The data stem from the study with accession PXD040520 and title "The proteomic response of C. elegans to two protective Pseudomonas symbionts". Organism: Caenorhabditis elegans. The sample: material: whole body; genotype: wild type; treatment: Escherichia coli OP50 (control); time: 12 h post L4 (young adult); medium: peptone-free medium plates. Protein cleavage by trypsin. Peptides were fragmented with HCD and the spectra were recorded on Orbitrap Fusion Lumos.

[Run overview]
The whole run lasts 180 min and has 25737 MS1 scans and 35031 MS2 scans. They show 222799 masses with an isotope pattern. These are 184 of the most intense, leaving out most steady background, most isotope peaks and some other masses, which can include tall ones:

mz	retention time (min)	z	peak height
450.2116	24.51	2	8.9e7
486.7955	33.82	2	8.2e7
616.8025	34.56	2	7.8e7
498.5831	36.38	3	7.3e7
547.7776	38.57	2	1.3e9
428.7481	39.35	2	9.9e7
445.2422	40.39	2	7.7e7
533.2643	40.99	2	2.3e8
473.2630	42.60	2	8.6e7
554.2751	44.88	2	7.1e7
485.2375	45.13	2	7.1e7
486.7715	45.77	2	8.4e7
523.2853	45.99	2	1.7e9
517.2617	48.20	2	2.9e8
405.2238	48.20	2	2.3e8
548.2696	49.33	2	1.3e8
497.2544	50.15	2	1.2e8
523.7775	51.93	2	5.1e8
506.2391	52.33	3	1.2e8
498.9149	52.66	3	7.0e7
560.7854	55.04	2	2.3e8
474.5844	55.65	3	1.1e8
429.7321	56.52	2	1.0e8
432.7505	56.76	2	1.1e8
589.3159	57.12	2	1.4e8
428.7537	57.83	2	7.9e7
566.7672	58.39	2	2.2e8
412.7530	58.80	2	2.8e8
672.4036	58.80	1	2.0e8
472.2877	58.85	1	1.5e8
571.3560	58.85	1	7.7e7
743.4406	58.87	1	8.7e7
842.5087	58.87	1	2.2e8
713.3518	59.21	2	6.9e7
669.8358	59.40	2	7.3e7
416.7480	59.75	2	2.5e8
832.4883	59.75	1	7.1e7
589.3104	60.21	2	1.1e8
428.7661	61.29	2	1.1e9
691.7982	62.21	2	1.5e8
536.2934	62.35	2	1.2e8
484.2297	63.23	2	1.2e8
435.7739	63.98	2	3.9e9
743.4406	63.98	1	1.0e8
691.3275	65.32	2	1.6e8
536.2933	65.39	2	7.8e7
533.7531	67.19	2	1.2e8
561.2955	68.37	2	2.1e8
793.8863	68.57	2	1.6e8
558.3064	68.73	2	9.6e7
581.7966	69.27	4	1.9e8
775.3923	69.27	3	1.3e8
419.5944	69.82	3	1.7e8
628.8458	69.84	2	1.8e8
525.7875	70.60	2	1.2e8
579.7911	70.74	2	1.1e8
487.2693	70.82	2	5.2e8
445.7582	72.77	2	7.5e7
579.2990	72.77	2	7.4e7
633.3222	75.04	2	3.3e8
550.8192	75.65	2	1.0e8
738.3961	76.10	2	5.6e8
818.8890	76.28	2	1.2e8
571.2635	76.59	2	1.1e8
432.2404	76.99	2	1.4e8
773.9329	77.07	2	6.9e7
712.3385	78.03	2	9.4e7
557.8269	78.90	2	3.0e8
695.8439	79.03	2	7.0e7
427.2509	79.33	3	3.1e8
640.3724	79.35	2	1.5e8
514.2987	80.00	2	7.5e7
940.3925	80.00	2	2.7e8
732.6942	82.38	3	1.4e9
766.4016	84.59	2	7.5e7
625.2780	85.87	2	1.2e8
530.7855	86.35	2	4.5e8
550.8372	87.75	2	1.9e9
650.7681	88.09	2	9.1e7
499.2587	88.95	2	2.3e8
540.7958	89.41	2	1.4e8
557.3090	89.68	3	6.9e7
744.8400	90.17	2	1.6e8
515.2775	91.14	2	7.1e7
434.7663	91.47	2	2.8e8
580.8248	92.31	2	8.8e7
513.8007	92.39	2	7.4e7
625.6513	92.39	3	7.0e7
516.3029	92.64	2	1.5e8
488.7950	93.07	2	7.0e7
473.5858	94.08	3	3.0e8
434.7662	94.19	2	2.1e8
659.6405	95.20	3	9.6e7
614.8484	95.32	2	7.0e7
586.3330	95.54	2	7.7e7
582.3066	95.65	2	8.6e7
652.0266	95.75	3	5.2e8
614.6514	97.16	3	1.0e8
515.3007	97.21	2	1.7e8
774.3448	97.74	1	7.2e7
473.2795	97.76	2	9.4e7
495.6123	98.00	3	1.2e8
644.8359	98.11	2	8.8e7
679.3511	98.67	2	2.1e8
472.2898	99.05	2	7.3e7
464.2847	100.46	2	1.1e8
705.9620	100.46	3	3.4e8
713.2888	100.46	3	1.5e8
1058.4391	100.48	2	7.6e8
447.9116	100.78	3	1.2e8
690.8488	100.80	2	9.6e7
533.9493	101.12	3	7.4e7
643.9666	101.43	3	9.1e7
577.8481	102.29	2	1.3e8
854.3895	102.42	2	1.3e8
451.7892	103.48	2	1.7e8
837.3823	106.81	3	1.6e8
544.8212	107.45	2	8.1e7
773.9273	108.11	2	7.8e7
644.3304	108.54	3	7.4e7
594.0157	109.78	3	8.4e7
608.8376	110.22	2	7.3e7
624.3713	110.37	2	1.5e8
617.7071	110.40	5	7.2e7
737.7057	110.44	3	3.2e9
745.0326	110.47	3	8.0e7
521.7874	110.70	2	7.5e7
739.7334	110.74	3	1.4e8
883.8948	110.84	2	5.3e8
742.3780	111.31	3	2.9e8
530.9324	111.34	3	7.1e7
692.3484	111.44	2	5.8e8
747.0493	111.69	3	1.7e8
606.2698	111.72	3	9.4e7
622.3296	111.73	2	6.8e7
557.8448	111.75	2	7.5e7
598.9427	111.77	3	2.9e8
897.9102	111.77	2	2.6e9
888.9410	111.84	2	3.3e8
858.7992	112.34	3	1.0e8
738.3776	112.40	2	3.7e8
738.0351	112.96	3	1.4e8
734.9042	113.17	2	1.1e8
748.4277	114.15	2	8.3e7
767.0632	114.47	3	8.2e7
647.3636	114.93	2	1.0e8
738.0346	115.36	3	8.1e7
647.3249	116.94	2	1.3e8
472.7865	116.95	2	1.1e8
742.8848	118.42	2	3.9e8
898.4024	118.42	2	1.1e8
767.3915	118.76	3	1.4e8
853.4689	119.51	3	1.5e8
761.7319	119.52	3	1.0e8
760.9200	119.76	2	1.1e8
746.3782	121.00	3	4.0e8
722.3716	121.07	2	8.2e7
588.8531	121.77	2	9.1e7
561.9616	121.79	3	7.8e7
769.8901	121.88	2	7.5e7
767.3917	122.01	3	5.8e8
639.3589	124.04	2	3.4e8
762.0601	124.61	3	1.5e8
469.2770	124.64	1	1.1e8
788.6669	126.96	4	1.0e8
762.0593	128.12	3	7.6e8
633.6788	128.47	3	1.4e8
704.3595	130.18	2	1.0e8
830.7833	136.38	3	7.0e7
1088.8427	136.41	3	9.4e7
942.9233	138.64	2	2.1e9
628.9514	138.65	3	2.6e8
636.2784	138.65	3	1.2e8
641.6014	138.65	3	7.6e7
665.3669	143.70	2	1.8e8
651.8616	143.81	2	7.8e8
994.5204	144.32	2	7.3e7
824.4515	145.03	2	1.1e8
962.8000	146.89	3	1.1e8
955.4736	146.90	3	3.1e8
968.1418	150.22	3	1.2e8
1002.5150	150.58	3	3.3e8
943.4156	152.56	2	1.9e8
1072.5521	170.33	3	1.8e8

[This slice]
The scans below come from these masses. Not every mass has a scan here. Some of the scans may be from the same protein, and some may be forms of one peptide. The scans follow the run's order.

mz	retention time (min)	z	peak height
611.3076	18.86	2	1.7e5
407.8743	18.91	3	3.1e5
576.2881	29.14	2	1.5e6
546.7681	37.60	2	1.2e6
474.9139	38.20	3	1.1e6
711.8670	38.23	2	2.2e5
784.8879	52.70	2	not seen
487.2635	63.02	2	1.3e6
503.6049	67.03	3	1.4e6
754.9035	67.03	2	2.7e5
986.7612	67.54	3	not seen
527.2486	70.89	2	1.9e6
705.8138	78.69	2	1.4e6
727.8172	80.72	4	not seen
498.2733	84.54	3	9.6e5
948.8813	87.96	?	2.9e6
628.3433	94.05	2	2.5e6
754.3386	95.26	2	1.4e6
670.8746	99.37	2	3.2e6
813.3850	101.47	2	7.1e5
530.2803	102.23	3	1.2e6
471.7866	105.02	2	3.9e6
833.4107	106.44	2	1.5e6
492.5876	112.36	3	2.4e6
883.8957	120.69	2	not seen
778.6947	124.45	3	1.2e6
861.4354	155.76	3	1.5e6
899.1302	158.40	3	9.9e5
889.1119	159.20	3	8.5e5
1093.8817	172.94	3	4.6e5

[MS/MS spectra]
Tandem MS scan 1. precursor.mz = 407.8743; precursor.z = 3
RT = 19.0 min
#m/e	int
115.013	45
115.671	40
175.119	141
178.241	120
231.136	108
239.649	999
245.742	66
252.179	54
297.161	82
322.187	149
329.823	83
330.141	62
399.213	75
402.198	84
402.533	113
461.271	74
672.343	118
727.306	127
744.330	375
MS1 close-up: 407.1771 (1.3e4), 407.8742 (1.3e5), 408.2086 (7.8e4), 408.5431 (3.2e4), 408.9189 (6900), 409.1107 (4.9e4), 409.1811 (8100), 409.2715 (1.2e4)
Peak assignments:
m/z 175.119: y1+
m/z 239.649: y3++
m/z 297.161: y4++
m/z 399.213: b3+
m/z 744.330: b6+
m/z 461.271: y3-NH3+
m/z 231.136: y3-NH3++
m/z 727.306: b6-NH3+
m/z 402.198: precursor-NH3+++
m/z 402.533: precursor-NH3+++ isotope
Proposed sequence: RNQTEDFRR, near certain, 99%

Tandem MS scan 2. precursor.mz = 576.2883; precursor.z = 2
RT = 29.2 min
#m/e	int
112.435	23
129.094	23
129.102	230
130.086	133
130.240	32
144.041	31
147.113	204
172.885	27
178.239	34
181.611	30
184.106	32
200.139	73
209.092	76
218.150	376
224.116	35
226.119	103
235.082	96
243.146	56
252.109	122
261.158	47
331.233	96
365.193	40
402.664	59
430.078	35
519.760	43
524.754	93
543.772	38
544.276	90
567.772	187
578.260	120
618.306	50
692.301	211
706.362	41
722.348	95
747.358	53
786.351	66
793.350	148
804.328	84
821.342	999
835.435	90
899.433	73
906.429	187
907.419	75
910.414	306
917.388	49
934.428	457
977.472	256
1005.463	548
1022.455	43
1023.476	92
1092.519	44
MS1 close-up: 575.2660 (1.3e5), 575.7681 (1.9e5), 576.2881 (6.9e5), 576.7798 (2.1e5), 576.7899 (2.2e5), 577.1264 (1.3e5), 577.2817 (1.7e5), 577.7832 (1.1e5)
Peak assignments: no assignments
Proposed sequence: no peptide assigned

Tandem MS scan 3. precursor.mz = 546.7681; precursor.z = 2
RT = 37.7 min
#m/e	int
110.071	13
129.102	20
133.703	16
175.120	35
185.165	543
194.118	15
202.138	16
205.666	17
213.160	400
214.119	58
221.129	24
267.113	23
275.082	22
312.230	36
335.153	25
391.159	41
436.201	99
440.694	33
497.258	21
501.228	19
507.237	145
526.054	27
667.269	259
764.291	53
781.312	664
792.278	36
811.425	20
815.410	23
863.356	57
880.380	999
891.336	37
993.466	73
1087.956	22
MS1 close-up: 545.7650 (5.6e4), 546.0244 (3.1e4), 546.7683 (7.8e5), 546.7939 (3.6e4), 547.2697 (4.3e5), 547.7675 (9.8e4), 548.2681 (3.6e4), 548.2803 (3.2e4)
Peak assignments:
m/z 175.120: y1+
m/z 335.153: y2+
m/z 436.201: y3+
m/z 507.237: y4+
m/z 667.269: y5+
m/z 781.312: y6+
m/z 391.159: y6++
m/z 880.380: y7+
m/z 440.694: y7++
m/z 993.466: y8+
m/z 213.160: b2+
m/z 312.230: b3+
m/z 764.291: y6-NH3+
m/z 863.356: y7-NH3+
m/z 185.165: a2+
m/z 214.119: int(VN)
m/z 275.082: int(NC[Carbamidomethyl])
Proposed sequence: VIVNC[Carbamidomethyl]ATC[Carbamidomethyl]R, near certain, 99%

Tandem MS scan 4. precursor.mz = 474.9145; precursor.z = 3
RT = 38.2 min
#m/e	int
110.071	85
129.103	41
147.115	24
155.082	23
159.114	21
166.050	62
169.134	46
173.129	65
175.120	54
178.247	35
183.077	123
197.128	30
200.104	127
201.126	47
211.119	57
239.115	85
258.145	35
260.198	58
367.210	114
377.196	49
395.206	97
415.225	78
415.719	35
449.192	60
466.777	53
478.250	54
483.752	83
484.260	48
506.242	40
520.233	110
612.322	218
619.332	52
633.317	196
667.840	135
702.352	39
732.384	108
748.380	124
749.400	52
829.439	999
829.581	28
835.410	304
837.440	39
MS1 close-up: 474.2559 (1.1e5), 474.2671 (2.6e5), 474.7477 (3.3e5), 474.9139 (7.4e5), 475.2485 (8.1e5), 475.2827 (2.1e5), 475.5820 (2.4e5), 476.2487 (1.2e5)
Peak assignments:
m/z 175.120: y1+
m/z 449.192: y3+
m/z 520.233: y4+
m/z 633.317: y5+
m/z 732.384: y6+
m/z 829.439: y7+
m/z 415.225: y7++
m/z 483.752: y8++
m/z 612.322: y11++
m/z 200.104: b2+
m/z 667.840: y12-NH3++
m/z 183.077: b2-NH3+
m/z 239.115: b3-H2O+
m/z 169.134: int(PV-CO)
m/z 173.129: int(VT-CO)
m/z 197.128: int(PV)
m/z 201.126: int(VT)
m/z 258.145: int(GVT)
m/z 395.206: int(GVTH)
m/z 110.071: imm(H)
Proposed sequence: AQGVTHPVLANC[Carbamidomethyl]R, near certain, 99%

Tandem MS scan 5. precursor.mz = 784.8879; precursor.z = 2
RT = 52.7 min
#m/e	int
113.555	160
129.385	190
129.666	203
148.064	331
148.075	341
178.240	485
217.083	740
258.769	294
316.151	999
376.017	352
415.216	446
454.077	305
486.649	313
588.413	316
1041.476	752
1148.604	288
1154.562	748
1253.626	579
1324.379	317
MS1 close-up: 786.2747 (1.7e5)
Peak assignments:
m/z 1041.476: y8+
m/z 1154.562: y9+
m/z 1253.626: y10+
m/z 217.083: b2+
m/z 316.151: b3+
m/z 415.216: b4+
Proposed sequence: SEVVITEDEEYKK, very likely, 90%

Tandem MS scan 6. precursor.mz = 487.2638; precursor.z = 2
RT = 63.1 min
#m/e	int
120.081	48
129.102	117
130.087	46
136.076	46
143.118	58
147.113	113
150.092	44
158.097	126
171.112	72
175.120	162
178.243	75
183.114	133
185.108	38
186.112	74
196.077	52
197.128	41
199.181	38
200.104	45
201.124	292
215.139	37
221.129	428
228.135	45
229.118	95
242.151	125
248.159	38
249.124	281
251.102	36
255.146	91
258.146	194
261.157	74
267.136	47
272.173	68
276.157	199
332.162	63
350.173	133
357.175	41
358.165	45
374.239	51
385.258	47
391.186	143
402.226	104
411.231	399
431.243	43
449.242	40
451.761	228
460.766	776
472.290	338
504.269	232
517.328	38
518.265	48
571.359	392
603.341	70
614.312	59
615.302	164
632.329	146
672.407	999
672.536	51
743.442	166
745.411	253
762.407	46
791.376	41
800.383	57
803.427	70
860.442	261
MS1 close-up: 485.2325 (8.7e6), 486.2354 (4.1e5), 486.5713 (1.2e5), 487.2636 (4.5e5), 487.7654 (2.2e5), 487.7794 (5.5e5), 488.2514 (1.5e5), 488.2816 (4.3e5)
Peak assignments:
m/z 147.113: y1+
m/z 276.157: y2+
m/z 391.186: y3+
m/z 504.269: y4+
m/z 632.329: y5+
m/z 745.411: y6+
m/z 229.118: b2+
m/z 129.102: y1-H2O+
m/z 130.087: y1-NH3+
m/z 258.146: y2-H2O+
m/z 614.312: y5-H2O+
m/z 615.302: y5-NH3+
m/z 201.124: a2+
m/z 358.165: int(LDE)
Proposed sequence: EVLQLDEK, likely, 80% or IGAEVLDEK, long shot, 5%
Different peptides fit this precursor.

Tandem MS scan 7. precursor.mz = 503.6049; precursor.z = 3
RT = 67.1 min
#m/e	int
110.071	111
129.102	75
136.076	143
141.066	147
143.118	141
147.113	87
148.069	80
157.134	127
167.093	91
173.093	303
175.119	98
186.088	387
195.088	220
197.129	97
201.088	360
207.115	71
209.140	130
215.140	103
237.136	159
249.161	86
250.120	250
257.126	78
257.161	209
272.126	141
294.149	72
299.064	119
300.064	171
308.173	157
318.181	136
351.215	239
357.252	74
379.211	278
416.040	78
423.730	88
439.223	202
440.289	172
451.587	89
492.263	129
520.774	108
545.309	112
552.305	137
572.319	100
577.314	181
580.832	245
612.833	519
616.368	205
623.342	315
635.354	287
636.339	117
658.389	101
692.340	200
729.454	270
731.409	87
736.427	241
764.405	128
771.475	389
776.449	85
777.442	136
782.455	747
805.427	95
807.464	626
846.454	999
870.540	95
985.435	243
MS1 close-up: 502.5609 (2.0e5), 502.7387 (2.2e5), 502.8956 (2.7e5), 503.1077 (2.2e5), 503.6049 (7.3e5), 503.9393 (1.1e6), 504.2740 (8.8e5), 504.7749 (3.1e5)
Peak assignments:
m/z 175.119: y1+
m/z 846.454: y8+
m/z 423.730: y8++
m/z 492.263: y9++
m/z 520.774: y10++
m/z 577.314: y11++
m/z 612.833: y12++
m/z 186.088: b3+
m/z 572.319: y6-CH4SO+
m/z 782.455: y8-CH4SO+
m/z 580.832: y12-CH4SO++
m/z 308.173: int(IGH)
m/z 379.211: int(AIGH)
m/z 110.071: imm(H)
Proposed sequence: GGAVAIGHPLGM[Oxidation]SGLR, very likely, 90%

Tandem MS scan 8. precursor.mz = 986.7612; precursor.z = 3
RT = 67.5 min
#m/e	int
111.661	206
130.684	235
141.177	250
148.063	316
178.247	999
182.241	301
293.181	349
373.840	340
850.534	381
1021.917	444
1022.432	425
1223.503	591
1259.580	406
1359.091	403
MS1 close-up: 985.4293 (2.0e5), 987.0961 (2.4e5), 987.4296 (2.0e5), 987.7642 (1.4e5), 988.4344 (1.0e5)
Peak assignments:
m/z 1223.503: y10+
m/z 1021.917: y17++
m/z 1359.091: y24++
Proposed sequence: IQATVSC[Carbamidomethyl]GVSIGNQC[Carbamidomethyl]C[Carbamidomethyl]HQSC[Carbamidomethyl]SGTYQR, toss-up, 55%

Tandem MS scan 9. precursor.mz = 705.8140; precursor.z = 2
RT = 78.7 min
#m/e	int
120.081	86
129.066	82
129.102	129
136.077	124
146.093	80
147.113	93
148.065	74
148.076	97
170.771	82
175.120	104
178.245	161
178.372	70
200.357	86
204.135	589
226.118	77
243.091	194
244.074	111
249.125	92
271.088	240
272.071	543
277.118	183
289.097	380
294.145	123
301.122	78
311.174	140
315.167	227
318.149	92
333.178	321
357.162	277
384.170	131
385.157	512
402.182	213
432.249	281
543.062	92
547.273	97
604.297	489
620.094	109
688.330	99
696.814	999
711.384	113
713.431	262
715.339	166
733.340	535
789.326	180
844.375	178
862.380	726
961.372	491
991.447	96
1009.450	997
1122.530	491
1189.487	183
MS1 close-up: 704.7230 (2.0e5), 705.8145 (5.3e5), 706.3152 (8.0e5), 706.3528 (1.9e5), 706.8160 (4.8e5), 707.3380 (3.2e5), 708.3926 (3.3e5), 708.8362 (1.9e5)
Peak assignments:
m/z 147.113: y1+
m/z 204.135: y2+
m/z 333.178: y3+
m/z 432.249: y4+
m/z 547.273: y5+
m/z 604.297: y6+
m/z 733.340: y7+
m/z 862.380: y8+
m/z 1009.450: y9+
m/z 1122.530: y10+
m/z 289.097: b2+
m/z 402.182: b3+
m/z 129.102: y1-H2O+
m/z 315.167: y3-H2O+
m/z 844.375: y8-H2O+
m/z 991.447: y9-H2O+
m/z 271.088: b2-H2O+
m/z 272.071: b2-NH3+
m/z 384.170: b3-H2O+
m/z 385.157: b3-NH3+
m/z 789.326: b6-H2O+
m/z 961.372: b8-H2O+
m/z 1189.487: b10-H2O+
m/z 696.814: precursor-H2O++
m/z 249.125: int(FE-CO)
m/z 277.118: int(FE)
m/z 120.081: imm(F)
Proposed sequence: QC[Carbamidomethyl]IFEEGDVEGK, near certain, 99%

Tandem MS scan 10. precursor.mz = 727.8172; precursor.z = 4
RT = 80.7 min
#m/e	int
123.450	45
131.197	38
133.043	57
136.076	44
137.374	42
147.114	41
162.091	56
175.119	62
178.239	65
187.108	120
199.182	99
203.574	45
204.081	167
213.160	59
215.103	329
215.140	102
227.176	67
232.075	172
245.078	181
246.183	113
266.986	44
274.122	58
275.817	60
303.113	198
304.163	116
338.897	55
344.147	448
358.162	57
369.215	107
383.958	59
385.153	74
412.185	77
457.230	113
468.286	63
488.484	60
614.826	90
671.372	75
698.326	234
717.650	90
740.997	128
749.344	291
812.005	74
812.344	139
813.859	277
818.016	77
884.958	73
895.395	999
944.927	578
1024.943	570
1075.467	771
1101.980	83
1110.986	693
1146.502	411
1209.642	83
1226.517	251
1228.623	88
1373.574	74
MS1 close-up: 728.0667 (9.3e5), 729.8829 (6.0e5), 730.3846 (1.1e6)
Peak assignments:
m/z 175.119: y1+
m/z 304.163: y2+
m/z 698.326: y5+
m/z 749.344: y12++
m/z 813.859: y13++
m/z 895.395: y14++
m/z 944.927: y15++
m/z 1024.943: y16++
m/z 1075.467: y17++
m/z 1110.986: y18++
m/z 740.997: y18+++
m/z 1146.502: y19++
m/z 1226.517: y20++
m/z 818.016: y20+++
m/z 215.103: b2+
m/z 344.147: b3+
m/z 457.230: b4+
m/z 1101.980: y18-H2O++
m/z 187.108: a2+
m/z 204.081: int(C[Carbamidomethyl]A-CO)
m/z 232.075: int(C[Carbamidomethyl]A)
m/z 245.078: int(DE)
m/z 274.122: int(IC[Carbamidomethyl])
m/z 303.113: int(C[Carbamidomethyl]AA)
m/z 358.162: int(DEI)
m/z 133.043: imm(C(cam))
m/z 136.076: imm(Y)
Proposed sequence: VDEIC[Carbamidomethyl]AATC[Carbamidomethyl]VYEGNREEVDQHEER, near certain, 99%

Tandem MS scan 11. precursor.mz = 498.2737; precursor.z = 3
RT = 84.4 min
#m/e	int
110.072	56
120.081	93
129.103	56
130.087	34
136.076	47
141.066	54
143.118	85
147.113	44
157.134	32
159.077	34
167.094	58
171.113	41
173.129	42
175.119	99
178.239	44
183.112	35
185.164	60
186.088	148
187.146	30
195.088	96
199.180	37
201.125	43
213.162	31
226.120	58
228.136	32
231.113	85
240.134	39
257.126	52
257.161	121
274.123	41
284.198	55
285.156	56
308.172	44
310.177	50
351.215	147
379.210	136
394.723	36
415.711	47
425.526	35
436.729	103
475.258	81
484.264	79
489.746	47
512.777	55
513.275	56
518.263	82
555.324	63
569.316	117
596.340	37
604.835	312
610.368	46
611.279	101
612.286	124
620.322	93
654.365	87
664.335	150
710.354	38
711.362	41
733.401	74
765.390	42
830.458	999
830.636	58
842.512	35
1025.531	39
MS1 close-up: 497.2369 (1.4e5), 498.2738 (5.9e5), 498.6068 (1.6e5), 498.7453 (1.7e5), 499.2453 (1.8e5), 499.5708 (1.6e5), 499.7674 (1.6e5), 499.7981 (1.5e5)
Relative to scan 7, the neutral mass is about 15.99 Da lighter. Recurring here: that scan's b3+ and y1+. Moved by the same mass, divided by the ion's charge: scan 7's y8+ to 830.458, y9++ to 484.264, y10++ to 512.777, y11++ to 569.316, y12++ to 604.835.
Peak assignments:
m/z 175.119: y1+
m/z 620.322: y6+
m/z 733.401: y7+
m/z 830.458: y8+
m/z 484.264: y9++
m/z 512.777: y10++
m/z 569.316: y11++
m/z 604.835: y12++
m/z 654.365: y13++
m/z 186.088: b3+
m/z 285.156: b4+
m/z 475.258: y9-H2O++
m/z 257.161: a4+
m/z 143.118: int(AV-CO)
m/z 167.094: int(GH-CO)
m/z 171.113: int(AV)
m/z 195.088: int(GH)
m/z 228.136: int(GAV)
m/z 284.198: int(VAI)
m/z 308.172: int(IGH)
m/z 379.210: int(AIGH)
m/z 110.072: imm(H)
m/z 513.275: y10++ isotope
Proposed sequence: GGAVAIGHPLGMSGLR, near certain, 99%

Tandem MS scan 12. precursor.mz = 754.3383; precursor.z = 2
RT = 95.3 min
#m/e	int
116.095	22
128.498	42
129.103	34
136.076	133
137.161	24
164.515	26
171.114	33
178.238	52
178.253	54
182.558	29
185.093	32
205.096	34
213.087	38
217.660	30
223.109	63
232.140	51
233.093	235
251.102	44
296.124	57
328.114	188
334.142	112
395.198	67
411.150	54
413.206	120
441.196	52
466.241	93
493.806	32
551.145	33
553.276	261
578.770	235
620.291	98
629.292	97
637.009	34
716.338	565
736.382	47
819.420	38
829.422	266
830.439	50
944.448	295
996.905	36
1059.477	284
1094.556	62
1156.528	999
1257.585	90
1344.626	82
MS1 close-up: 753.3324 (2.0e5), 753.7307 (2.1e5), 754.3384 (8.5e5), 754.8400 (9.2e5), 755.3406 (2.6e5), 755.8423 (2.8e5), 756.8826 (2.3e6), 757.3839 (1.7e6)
Peak assignments:
m/z 232.140: y2+
m/z 466.241: y4+
m/z 553.276: y5+
m/z 716.338: y6+
m/z 829.422: y7+
m/z 944.448: y8+
m/z 1059.477: y9+
m/z 1156.528: y10+
m/z 578.770: y10++
m/z 1257.585: y11+
m/z 629.292: y11++
m/z 1344.626: y12+
m/z 251.102: b2+
m/z 620.291: y11-H2O++
m/z 233.093: b2-H2O+
m/z 334.142: b3-H2O+
m/z 223.109: a2+
m/z 185.093: int(PD-CO)
m/z 213.087: int(PD)
m/z 328.114: int(PDD)
m/z 441.196: int(PDDI)
m/z 136.076: imm(Y)
Proposed sequence: YSTPDDIYSAYGR, near certain, 99%

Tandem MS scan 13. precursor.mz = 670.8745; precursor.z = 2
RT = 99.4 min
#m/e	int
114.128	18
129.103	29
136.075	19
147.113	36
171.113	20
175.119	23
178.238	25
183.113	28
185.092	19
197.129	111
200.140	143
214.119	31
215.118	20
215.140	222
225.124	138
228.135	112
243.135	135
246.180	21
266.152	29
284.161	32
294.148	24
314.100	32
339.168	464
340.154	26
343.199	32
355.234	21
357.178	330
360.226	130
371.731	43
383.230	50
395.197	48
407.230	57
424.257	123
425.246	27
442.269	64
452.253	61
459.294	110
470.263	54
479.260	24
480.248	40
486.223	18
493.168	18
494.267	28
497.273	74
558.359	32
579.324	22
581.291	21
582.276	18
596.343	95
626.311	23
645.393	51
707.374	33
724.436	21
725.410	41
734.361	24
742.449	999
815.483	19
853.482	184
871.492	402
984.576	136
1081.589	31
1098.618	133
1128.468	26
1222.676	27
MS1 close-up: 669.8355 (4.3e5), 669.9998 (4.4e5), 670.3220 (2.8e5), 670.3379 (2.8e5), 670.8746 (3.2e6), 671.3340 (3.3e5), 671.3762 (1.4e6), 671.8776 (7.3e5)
Peak assignments:
m/z 147.113: y1+
m/z 246.180: y2+
m/z 360.226: y3+
m/z 459.294: y4+
m/z 558.359: y5+
m/z 645.393: y6+
m/z 742.449: y7+
m/z 371.731: y7++
m/z 871.492: y8+
m/z 984.576: y9+
m/z 1098.618: y10+
m/z 243.135: b2+
m/z 357.178: b3+
m/z 470.263: b4+
m/z 129.103: y1-H2O+
m/z 343.199: y3-NH3+
m/z 442.269: y4-NH3+
m/z 724.436: y7-H2O+
m/z 853.482: y8-H2O+
m/z 1081.589: y10-NH3+
m/z 225.124: b2-H2O+
m/z 339.168: b3-H2O+
m/z 340.154: b3-NH3+
m/z 452.253: b4-H2O+
m/z 581.291: b5-H2O+
m/z 582.276: b5-NH3+
m/z 215.140: a2+
m/z 185.092: int(PS)
m/z 200.140: int(LN-CO)
m/z 214.119: int(VN)
m/z 228.135: int(LN)
m/z 266.152: int(PSV-H2O)
m/z 284.161: int(PSV)
m/z 383.230: int(PSVV)
m/z 497.273: int(PSVVN)
m/z 596.343: int(PSVVNV)
Proposed sequence: ELNIEPSVVNVK, near certain, 99%

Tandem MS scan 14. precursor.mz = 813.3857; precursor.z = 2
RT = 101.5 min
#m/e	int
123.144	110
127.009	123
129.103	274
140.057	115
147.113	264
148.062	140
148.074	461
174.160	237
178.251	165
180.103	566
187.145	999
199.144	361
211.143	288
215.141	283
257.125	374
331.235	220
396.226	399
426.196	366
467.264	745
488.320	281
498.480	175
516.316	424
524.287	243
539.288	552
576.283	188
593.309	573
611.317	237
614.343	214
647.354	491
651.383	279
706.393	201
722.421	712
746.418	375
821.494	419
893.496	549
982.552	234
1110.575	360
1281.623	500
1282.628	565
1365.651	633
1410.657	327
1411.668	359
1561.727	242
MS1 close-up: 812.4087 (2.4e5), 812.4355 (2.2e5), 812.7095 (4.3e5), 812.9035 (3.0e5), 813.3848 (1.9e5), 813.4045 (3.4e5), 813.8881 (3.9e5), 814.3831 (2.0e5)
Peak assignments:
m/z 147.113: y1+
m/z 331.235: y3+
m/z 516.316: y5+
m/z 647.354: y6+
m/z 893.496: y8+
m/z 1365.651: y12+
m/z 129.103: y1-H2O+
Proposed sequence: LM[Oxidation]DNDQFVMGQALK, near certain, 99%

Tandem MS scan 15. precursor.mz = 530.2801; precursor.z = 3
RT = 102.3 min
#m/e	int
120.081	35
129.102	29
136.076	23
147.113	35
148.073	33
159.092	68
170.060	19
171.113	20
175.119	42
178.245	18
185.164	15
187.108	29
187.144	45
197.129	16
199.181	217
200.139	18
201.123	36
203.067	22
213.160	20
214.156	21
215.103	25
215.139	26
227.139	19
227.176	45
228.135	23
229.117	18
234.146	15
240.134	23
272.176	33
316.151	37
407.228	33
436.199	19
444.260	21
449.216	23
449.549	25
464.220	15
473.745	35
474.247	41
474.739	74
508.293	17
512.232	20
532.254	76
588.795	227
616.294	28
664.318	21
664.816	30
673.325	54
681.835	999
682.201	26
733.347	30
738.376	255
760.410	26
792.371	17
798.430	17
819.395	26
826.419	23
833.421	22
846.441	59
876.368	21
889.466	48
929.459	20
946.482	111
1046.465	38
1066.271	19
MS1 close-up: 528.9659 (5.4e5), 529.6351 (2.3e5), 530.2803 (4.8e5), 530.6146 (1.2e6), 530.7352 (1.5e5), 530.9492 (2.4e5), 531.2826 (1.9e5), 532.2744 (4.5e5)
Peak assignments:
m/z 175.119: y1+
m/z 436.199: y3+
m/z 792.371: y6+
m/z 474.739: y7++
m/z 532.254: y8++
m/z 588.795: y9++
m/z 681.835: y10++
m/z 738.376: y11++
m/z 227.176: b2+
m/z 1046.465: y8-NH3+
m/z 673.325: y10-NH3++
m/z 199.181: a2+
m/z 187.144: int(LT-CO)
m/z 197.129: int(LT-H2O)
m/z 200.139: int(NL-CO)
m/z 201.123: int(ID-CO)
m/z 215.139: int(LT)
m/z 228.135: int(NL)
m/z 229.117: int(ID)
m/z 159.092: imm(W)
Proposed sequence: ILWIDRENLTC[Carbamidomethyl]R, near certain, 99%

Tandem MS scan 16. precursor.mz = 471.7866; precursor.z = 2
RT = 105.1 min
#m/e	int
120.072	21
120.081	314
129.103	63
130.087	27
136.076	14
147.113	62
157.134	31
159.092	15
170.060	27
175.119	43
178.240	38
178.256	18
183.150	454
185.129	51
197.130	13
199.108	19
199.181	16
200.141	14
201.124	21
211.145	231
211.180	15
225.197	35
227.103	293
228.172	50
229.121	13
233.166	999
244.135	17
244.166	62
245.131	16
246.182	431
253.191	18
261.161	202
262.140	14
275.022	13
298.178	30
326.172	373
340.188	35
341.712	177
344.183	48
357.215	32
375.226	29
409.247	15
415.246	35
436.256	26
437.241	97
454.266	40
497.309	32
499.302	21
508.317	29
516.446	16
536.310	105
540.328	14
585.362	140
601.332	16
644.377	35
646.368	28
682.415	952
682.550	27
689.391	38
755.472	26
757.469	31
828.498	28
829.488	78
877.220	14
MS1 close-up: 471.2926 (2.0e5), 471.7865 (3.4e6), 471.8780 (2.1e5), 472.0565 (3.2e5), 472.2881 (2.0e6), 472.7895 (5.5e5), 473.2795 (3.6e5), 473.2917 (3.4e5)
Peak assignments:
m/z 147.113: y1+
m/z 246.182: y2+
m/z 375.226: y3+
m/z 585.362: y5+
m/z 682.415: y6+
m/z 341.712: y6++
m/z 829.488: y7+
m/z 415.246: y7++
m/z 261.161: b2+
m/z 129.103: y1-H2O+
m/z 130.087: y1-NH3+
m/z 228.172: y2-H2O+
m/z 357.215: y3-H2O+
m/z 454.266: y4-H2O+
m/z 233.166: a2+
m/z 183.150: int(PI-CO)
m/z 199.108: int(PE-CO)
m/z 201.124: int(EV-CO)
m/z 211.145: int(PI)
m/z 227.103: int(PE)
m/z 229.121: int(EV)
m/z 245.131: int(FP)
m/z 326.172: int(PEV)
m/z 340.188: int(IPE)
m/z 437.241: int(PIPE)
m/z 536.310: int(PIPEV)
m/z 120.081: imm(F)
Proposed sequence: IFPIPEVK, near certain, 99%

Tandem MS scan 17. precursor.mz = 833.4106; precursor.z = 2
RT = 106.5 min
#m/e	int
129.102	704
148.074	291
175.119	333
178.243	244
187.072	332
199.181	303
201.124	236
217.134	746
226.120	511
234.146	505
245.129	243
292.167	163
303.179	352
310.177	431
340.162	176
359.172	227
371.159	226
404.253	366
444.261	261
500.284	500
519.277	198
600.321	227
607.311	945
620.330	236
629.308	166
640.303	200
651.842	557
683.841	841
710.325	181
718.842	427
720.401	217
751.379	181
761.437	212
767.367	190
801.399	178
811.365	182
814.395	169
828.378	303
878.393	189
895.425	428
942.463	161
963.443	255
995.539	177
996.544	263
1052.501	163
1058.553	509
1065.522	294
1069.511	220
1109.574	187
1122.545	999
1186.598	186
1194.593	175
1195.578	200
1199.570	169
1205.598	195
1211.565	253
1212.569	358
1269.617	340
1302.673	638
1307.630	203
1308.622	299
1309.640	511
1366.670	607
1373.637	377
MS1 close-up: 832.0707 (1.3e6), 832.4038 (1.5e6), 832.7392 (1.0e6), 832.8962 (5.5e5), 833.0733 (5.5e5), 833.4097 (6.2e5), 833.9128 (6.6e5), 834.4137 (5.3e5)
Peak assignments:
m/z 234.146: y2+
m/z 404.253: y4+
m/z 519.277: y5+
m/z 620.330: y6+
m/z 767.367: y7+
m/z 895.425: y8+
m/z 1065.522: y10+
m/z 1122.545: y11+
m/z 1269.617: y12+
m/z 1366.670: y13+
m/z 683.841: y13++
m/z 187.072: b2+
m/z 129.102: y1-H2O+
m/z 878.393: y8-NH3+
m/z 1058.553: y11-CH4SO+
m/z 1302.673: y13-CH4SO+
m/z 651.842: y13-CH4SO++
m/z 640.303: b7-H2O+
m/z 359.172: int(PFGG)
Proposed sequence: GEIPFGGIQM[Oxidation]TDGISK, near certain, 99%

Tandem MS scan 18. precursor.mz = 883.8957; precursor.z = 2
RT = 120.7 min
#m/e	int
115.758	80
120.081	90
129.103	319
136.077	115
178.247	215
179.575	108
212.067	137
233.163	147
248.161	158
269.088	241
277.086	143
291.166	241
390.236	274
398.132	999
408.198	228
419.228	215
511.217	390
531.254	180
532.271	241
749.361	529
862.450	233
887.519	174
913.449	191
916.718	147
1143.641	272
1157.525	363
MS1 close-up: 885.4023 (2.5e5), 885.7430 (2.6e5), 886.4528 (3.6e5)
Peak assignments:
m/z 532.271: y4+
m/z 913.449: y7+
m/z 1157.525: y9+
m/z 212.067: b2+
m/z 269.088: b3+
m/z 398.132: b4+
m/z 511.217: b5+
m/z 129.103: y1-H2O+
m/z 120.081: imm(F)
m/z 136.077: imm(Y)
Proposed sequence: N[Ammonia-loss]NGELVDEYAFQEQK, long shot, 35% or NN[Ammonia-loss]GELVDEYAFQEQK, long shot, 35%
The site of the modification is ambiguous.

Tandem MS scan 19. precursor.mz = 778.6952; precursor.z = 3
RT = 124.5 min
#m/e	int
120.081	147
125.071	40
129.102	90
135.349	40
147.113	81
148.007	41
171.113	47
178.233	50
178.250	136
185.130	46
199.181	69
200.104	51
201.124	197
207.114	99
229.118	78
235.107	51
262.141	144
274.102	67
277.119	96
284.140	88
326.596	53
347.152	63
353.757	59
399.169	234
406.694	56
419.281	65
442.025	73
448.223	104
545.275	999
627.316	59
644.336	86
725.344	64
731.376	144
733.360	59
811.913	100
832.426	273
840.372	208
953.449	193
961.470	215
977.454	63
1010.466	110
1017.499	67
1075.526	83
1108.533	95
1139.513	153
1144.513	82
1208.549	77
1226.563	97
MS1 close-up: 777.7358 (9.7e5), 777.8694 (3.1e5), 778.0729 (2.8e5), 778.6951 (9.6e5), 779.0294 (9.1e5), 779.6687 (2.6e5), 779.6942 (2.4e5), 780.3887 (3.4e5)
Peak assignments:
m/z 147.113: y1+
m/z 262.141: y2+
m/z 448.223: y3+
m/z 545.275: y4+
m/z 644.336: y5+
m/z 731.376: y6+
m/z 832.426: y7+
m/z 961.470: y8+
m/z 1108.533: y9+
m/z 229.118: b2+
m/z 840.372: b8+
m/z 953.449: b9+
m/z 1010.466: b10+
m/z 1139.513: b11+
m/z 1226.563: b12+
m/z 129.102: y1-H2O+
m/z 627.316: y5-NH3+
m/z 1075.526: b11-CH4SO+
m/z 1208.549: b12-H2O+
m/z 201.124: a2+
m/z 171.113: int(LG)
m/z 207.114: int(SF-CO)
m/z 235.107: int(SF)
m/z 274.102: int(GES)
m/z 277.119: int(FE)
m/z 284.140: int(PW)
m/z 399.169: int(PWD)
m/z 120.081: imm(F)
Proposed sequence: DLGM[Oxidation]NHGVLGESFETSVPWDK, near certain, 99%

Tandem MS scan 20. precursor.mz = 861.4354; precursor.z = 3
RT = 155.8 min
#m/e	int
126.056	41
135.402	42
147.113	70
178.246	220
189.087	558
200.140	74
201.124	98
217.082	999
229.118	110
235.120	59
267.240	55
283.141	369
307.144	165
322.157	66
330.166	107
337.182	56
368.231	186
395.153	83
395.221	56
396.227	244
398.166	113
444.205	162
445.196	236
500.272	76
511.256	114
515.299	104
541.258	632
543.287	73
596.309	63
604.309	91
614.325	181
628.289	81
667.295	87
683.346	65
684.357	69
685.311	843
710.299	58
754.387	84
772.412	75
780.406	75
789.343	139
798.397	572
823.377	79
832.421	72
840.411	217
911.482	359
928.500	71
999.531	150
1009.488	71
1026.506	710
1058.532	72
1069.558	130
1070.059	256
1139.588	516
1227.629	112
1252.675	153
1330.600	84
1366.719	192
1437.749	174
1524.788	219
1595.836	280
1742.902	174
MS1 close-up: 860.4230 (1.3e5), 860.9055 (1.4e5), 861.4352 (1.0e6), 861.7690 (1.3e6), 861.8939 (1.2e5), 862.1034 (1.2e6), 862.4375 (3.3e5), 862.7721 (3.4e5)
Peak assignments:
m/z 147.113: y1+
m/z 307.144: y2+
m/z 444.205: y3+
m/z 541.258: y4+
m/z 628.289: y5+
m/z 685.311: y6+
m/z 798.397: y7+
m/z 911.482: y8+
m/z 1026.506: y9+
m/z 1139.588: y10+
m/z 1252.675: y11+
m/z 1366.719: y12+
m/z 1437.749: y13+
m/z 1524.788: y14+
m/z 1595.836: y15+
m/z 1742.902: y16+
m/z 928.500: y17++
m/z 1069.558: y20++
m/z 217.082: b2+
m/z 330.166: b3+
m/z 445.196: b4+
m/z 840.411: b8+
m/z 1058.532: b10+
m/z 667.295: y6-H2O+
m/z 1009.488: y9-NH3+
m/z 754.387: y14-NH3++
m/z 710.299: b7-NH3+
m/z 823.377: b8-NH3+
m/z 189.087: a2+
m/z 201.124: int(LD-CO)
m/z 229.118: int(LD)
m/z 235.120: int(PH)
m/z 283.141: int(PAN)
m/z 395.153: int(PHC[Carbamidomethyl])
m/z 396.227: int(PANI)
m/z 398.166: int(DPAN)
m/z 1070.059: y20++ isotope
Proposed sequence: SELDPANIFASANLIDIIGSPHC[Carbamidomethyl]K, near certain, 99%

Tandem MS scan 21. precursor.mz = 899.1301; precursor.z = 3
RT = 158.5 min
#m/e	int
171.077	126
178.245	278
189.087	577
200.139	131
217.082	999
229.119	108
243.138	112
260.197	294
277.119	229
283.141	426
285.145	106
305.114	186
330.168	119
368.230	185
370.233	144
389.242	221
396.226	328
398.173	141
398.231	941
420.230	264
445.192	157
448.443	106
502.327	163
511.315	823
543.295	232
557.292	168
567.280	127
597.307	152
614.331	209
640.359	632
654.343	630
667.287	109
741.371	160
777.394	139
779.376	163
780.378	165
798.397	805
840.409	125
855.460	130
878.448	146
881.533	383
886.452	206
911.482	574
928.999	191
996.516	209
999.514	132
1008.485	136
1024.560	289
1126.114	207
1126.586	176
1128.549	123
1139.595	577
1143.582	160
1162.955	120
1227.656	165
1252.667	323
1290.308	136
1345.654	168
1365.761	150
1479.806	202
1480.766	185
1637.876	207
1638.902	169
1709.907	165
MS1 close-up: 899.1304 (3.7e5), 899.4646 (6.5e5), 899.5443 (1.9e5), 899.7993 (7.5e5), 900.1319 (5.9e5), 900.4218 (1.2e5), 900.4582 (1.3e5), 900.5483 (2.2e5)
Against scan 20, the neutral mass is about 113.08 Da heavier. Recurring here: scan 20's b2+, b3+, b4+ and b8+. Shifted by that mass: that scan's y1+ to 260.197 (y2+ here), y2+ to 420.230 (y3+ here), y3+ to 557.292 (y4+ here), y4+ to 654.343 (y5+ here), y5+ to 741.371 (y6+ here).
Peak assignments:
m/z 260.197: y2+
m/z 420.230: y3+
m/z 557.292: y4+
m/z 654.343: y5+
m/z 741.371: y6+
m/z 798.397: y7+
m/z 911.482: y8+
m/z 1024.560: y9+
m/z 1139.595: y10+
m/z 1252.667: y11+
m/z 1365.761: y12+
m/z 1479.806: y13+
m/z 1637.876: y15+
m/z 1126.114: y21++
m/z 217.082: b2+
m/z 330.168: b3+
m/z 445.192: b4+
m/z 840.409: b8+
m/z 780.378: y7-H2O+
m/z 189.087: a2+
m/z 229.119: int(LD)
m/z 283.141: int(PAN)
m/z 396.226: int(PANI)
m/z 543.295: int(PANIF)
m/z 614.331: int(PANIFA)
Proposed sequence: SELDPANIFASANLIDIIGSPHC[Carbamidomethyl]KL, near certain, 99%

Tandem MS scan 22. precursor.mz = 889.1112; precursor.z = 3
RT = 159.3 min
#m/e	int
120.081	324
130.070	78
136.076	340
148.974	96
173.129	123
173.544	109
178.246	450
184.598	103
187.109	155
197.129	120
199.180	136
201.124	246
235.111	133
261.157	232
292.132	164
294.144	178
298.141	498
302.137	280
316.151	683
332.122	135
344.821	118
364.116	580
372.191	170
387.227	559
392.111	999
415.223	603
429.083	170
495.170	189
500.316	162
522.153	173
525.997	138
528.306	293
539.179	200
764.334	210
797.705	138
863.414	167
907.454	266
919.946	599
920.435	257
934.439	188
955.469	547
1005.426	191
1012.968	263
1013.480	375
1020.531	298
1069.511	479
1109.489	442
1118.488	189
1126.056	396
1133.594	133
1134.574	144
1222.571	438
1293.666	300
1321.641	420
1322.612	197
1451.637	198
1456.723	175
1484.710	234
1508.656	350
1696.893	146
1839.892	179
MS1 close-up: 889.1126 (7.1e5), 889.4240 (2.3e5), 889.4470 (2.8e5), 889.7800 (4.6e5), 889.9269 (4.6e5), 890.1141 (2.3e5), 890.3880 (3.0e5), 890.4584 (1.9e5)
Peak assignments:
m/z 261.157: y2+
m/z 907.454: y7+
m/z 1020.531: y8+
m/z 919.946: y15++
m/z 955.469: y16++
m/z 1012.968: y17++
m/z 1069.511: y18++
m/z 1126.056: y19++
m/z 201.124: b2+
m/z 316.151: b3+
m/z 415.223: b4+
m/z 528.306: b5+
m/z 372.191: y3-H2O+
m/z 298.141: b3-H2O+
m/z 173.129: a2+
m/z 387.227: a4+
m/z 302.137: int(SDV)
m/z 120.081: imm(F)
Proposed sequence: LSDVIIDAPVENEDIIEFLQENK with a sodium ion in place of a proton (+21.982 Da); the site is not settled, toss-up, 40%

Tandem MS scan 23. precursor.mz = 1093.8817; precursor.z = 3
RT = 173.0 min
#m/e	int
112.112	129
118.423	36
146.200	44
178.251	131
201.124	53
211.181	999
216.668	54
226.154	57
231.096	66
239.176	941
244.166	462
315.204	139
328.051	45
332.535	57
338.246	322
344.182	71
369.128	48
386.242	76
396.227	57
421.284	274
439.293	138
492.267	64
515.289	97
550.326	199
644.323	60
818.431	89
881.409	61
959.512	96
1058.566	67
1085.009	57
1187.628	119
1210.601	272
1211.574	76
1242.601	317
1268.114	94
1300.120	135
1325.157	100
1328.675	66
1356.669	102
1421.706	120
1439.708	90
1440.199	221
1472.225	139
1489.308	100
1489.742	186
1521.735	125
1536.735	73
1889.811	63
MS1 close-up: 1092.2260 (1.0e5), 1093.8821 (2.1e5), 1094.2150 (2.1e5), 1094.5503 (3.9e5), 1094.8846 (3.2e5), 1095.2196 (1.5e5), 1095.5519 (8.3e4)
Peak assignments: no assignments
Proposed sequence: unknown

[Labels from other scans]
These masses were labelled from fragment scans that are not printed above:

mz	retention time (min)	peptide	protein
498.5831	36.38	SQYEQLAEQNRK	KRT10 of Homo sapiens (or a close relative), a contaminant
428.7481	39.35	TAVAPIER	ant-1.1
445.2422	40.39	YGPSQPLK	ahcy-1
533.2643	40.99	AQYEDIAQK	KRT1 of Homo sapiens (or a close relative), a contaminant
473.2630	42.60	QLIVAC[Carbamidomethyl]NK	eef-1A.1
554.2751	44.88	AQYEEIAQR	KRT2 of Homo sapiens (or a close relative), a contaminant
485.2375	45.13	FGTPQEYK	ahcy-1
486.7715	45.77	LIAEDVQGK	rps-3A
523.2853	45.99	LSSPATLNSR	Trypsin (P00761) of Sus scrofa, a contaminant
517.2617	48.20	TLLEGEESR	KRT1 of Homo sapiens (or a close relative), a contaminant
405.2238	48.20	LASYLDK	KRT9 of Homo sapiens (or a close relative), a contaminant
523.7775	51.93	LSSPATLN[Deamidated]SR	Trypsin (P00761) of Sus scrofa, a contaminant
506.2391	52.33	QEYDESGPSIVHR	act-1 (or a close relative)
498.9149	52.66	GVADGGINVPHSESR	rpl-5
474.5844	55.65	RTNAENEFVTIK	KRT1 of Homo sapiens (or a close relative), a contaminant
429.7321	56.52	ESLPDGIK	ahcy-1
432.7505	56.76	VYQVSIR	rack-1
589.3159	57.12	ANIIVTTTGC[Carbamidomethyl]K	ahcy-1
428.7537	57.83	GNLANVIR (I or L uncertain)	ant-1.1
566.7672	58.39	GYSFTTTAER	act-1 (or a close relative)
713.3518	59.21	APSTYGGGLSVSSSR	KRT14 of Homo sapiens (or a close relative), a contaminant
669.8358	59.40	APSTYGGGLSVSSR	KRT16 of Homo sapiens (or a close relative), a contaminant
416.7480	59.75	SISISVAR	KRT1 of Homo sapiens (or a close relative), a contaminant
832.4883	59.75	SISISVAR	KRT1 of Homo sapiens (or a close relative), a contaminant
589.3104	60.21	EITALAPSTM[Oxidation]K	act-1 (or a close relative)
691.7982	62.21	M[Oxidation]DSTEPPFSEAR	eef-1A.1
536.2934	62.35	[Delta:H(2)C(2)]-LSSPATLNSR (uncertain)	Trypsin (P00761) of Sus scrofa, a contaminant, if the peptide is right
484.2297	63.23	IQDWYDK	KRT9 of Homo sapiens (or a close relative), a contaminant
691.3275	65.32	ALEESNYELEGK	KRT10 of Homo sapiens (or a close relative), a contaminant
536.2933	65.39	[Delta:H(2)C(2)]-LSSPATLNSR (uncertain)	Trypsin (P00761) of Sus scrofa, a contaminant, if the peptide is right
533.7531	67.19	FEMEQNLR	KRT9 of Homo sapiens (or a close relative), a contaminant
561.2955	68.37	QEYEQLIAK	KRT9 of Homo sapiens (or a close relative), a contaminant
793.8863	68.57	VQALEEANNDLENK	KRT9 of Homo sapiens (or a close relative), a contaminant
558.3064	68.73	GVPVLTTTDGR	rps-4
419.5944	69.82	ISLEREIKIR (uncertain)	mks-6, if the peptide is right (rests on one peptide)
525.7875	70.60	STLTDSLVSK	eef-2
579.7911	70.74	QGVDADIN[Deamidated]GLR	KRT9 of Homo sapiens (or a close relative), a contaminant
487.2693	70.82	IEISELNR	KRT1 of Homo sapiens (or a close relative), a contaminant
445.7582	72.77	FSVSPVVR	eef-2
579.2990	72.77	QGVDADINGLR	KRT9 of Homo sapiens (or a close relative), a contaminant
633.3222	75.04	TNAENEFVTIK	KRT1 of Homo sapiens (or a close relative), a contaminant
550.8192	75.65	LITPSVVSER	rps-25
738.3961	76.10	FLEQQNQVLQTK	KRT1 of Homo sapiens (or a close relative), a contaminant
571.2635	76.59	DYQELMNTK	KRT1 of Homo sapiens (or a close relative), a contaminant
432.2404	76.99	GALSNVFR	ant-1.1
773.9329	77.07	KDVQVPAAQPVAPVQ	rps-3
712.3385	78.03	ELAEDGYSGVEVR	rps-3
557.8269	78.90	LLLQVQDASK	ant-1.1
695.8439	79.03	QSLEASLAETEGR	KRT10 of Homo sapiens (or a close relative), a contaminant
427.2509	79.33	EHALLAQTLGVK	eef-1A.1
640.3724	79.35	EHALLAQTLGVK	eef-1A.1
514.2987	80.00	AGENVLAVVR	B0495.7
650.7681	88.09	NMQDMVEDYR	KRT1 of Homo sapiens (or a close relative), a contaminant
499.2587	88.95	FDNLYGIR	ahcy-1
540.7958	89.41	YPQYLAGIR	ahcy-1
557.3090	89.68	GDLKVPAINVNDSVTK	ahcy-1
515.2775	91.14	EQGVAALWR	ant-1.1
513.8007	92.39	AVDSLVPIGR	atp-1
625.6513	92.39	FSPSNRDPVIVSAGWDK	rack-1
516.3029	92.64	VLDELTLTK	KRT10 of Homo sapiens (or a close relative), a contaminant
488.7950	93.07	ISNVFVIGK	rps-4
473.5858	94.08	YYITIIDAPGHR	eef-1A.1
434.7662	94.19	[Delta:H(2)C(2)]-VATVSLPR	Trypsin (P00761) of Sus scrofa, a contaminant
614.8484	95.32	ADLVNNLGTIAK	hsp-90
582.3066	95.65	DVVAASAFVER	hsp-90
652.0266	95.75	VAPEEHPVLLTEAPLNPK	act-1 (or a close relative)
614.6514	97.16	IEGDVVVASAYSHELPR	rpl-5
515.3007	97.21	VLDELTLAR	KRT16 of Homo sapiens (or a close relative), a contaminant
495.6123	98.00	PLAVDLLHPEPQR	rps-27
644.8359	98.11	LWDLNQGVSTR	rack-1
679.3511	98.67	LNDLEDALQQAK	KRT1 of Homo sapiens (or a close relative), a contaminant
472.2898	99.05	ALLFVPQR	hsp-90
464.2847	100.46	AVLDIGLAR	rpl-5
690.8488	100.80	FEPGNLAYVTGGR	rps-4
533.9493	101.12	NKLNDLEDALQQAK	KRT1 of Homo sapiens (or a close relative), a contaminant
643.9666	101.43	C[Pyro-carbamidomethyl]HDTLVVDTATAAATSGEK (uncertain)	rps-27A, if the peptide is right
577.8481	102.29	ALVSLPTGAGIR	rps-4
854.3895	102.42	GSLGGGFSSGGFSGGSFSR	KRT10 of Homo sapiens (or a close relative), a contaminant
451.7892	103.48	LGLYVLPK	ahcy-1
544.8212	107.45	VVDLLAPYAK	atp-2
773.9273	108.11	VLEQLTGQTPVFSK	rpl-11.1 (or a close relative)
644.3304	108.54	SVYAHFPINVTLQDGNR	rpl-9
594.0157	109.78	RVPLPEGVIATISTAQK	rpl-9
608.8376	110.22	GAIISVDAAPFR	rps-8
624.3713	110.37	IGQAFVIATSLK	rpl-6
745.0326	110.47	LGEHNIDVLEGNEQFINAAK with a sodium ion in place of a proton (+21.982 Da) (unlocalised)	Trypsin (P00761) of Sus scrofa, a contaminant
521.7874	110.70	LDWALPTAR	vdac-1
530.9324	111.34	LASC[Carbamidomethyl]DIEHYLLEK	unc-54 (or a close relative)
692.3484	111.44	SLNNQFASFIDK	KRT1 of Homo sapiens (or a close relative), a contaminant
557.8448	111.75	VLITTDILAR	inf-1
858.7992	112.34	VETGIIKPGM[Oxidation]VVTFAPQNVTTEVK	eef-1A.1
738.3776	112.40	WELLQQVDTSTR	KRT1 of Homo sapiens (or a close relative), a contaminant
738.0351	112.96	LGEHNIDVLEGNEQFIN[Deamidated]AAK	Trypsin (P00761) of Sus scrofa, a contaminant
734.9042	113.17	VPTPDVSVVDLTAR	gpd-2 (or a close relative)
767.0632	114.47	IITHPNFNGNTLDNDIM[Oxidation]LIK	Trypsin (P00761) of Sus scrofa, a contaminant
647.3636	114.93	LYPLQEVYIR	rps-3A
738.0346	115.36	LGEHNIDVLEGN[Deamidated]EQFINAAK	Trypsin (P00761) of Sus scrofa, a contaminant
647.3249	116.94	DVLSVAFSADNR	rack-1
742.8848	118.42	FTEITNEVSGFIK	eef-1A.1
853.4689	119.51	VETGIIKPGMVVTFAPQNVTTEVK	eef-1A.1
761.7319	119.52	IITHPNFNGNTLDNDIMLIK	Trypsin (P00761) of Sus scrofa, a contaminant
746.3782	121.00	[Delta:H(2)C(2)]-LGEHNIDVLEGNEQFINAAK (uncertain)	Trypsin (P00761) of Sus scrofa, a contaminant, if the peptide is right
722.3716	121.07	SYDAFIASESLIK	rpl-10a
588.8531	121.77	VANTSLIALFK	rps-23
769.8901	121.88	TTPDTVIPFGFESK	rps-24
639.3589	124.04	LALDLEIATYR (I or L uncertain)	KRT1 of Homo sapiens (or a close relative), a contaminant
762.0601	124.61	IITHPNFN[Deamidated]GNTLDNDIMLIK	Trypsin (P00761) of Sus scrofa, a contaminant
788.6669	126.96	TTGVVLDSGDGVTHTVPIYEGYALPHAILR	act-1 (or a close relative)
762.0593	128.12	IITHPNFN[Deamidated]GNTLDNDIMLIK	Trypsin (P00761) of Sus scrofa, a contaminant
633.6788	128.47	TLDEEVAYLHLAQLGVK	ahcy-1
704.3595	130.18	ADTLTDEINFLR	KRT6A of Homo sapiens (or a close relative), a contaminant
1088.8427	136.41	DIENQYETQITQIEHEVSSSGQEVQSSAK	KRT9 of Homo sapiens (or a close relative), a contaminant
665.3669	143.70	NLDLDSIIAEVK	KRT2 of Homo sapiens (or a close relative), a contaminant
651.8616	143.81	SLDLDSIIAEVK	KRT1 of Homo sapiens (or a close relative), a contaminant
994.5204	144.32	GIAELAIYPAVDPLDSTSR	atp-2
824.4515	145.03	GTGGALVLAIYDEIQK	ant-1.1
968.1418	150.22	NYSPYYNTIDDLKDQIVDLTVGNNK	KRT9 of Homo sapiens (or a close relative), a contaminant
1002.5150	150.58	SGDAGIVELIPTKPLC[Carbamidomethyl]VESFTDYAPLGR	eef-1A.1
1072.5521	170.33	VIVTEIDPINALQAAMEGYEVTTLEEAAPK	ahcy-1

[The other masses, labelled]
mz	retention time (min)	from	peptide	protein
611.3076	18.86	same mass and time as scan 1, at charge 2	RNQTEDFRR	rpl-24
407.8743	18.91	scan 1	RNQTEDFRR	rpl-24
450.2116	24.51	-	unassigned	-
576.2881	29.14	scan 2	unassigned	-
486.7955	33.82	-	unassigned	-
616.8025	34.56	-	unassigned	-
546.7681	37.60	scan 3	VIVNC[Carbamidomethyl]ATC[Carbamidomethyl]R	CLIP domain-containing serine protease (Q9N3I0)
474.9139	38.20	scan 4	AQGVTHPVLANC[Carbamidomethyl]R	ads-1
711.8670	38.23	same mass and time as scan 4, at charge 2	AQGVTHPVLANC[Carbamidomethyl]R	ads-1
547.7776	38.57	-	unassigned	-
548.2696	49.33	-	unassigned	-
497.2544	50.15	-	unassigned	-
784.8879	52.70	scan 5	SEVVITEDEEYKK	Acetyl-CoA C-acetyltransferase (Q22101)
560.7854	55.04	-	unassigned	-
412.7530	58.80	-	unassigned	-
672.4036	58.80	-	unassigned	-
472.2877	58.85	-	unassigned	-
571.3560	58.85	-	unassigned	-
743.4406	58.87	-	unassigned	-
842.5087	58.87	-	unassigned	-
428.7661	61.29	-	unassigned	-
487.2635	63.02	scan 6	EVLQLDEK (uncertain)	-
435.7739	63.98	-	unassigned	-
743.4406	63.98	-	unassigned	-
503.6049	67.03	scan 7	GGAVAIGHPLGM[Oxidation]SGLR	Acetyl-CoA C-acetyltransferase (Q22101)
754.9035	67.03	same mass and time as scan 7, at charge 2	GGAVAIGHPLGM[Oxidation]SGLR	Acetyl-CoA C-acetyltransferase (Q22101)
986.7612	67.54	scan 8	IQATVSC[Carbamidomethyl]GVSIGNQC[Carbamidomethyl]C[Carbamidomethyl]HQSC[Carbamidomethyl]SGTYQR (uncertain)	CLIP domain-containing serine protease (Q9N3I0), if the peptide is right
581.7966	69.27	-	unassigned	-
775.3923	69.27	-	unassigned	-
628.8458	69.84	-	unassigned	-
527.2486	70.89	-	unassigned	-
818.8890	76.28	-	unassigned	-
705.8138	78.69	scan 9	QC[Carbamidomethyl]IFEEGDVEGK	C44C10.9
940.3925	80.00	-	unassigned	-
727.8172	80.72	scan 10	VDEIC[Carbamidomethyl]AATC[Carbamidomethyl]VYEGNREEVDQHEER	ads-1
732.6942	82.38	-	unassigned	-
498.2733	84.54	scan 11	GGAVAIGHPLGMSGLR	Acetyl-CoA C-acetyltransferase (Q22101)
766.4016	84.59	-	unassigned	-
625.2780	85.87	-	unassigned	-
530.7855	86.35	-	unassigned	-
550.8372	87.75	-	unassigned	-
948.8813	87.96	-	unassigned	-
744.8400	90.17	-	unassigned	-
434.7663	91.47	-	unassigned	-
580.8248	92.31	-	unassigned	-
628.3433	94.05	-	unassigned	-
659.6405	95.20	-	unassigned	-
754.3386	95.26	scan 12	YSTPDDIYSAYGR	C44C10.9
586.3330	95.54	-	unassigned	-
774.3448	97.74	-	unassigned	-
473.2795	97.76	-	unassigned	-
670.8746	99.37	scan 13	ELNIEPSVVNVK	Acetyl-CoA C-acetyltransferase (Q22101)
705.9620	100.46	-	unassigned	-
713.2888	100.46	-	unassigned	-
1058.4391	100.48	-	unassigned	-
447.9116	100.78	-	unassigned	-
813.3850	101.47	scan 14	LM[Oxidation]DNDQFVMGQALK	ads-1
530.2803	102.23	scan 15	ILWIDRENLTC[Carbamidomethyl]R	ads-1
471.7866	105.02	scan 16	IFPIPEVK	ads-1
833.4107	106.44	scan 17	GEIPFGGIQM[Oxidation]TDGISK	Acetyl-CoA C-acetyltransferase (Q22101)
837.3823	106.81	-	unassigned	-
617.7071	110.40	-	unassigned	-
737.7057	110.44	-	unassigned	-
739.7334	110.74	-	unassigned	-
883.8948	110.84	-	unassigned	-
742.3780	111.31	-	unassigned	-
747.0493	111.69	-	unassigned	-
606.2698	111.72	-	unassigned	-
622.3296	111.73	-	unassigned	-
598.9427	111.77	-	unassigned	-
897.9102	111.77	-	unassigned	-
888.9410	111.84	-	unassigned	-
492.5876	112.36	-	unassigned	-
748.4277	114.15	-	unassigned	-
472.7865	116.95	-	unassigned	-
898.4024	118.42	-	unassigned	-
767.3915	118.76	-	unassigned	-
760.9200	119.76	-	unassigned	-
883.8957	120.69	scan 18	N[Ammonia-loss]NGELVDEYAFQEQK (only a guess)	C44C10.9, if the peptide is right
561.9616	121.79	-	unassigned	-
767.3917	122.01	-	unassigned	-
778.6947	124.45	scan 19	DLGM[Oxidation]NHGVLGESFETSVPWDK	ads-1
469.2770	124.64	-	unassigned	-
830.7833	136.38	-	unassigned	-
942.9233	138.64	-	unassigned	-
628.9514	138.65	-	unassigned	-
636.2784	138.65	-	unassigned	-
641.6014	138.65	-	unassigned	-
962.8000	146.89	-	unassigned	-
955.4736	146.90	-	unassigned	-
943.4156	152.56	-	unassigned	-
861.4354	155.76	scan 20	SELDPANIFASANLIDIIGSPHC[Carbamidomethyl]K	ads-1
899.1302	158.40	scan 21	SELDPANIFASANLIDIIGSPHC[Carbamidomethyl]KL	ads-1
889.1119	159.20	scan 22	LSDVIIDAPVENEDIIEFLQENK plus a sodium ion in place of a proton (+21.982 Da), site not determined (only a guess)	ads-1, if the peptide is right
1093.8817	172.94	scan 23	unassigned	-

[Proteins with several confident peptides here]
- Scans 4, 10, 14, 15, 16, 19, 20 and 21: 8 peptides of Alkyldihydroxyacetonephosphate synthase (ads-1, O45218). These scans cover residues 195-206, 310-317, 349-362, 389-412, 445-465, 483-495 and 573-597 of its 597 residues. Scan 22 may belong here too.
- Scans 5, 7, 11, 13 and 17: 4 peptides of Acetyl-CoA C-acetyltransferase (CELE_T02G5.7, Q22101). These scans cover residues 130-145, 209-221 and 329-356 of its 390 residues.
- Scans 9 and 12: 2 peptides of CX domain-containing protein (C44C10.9, A4UVK2). These scans cover residues 23-34 and 131-143 of its 234 residues. Scan 18 may belong here too.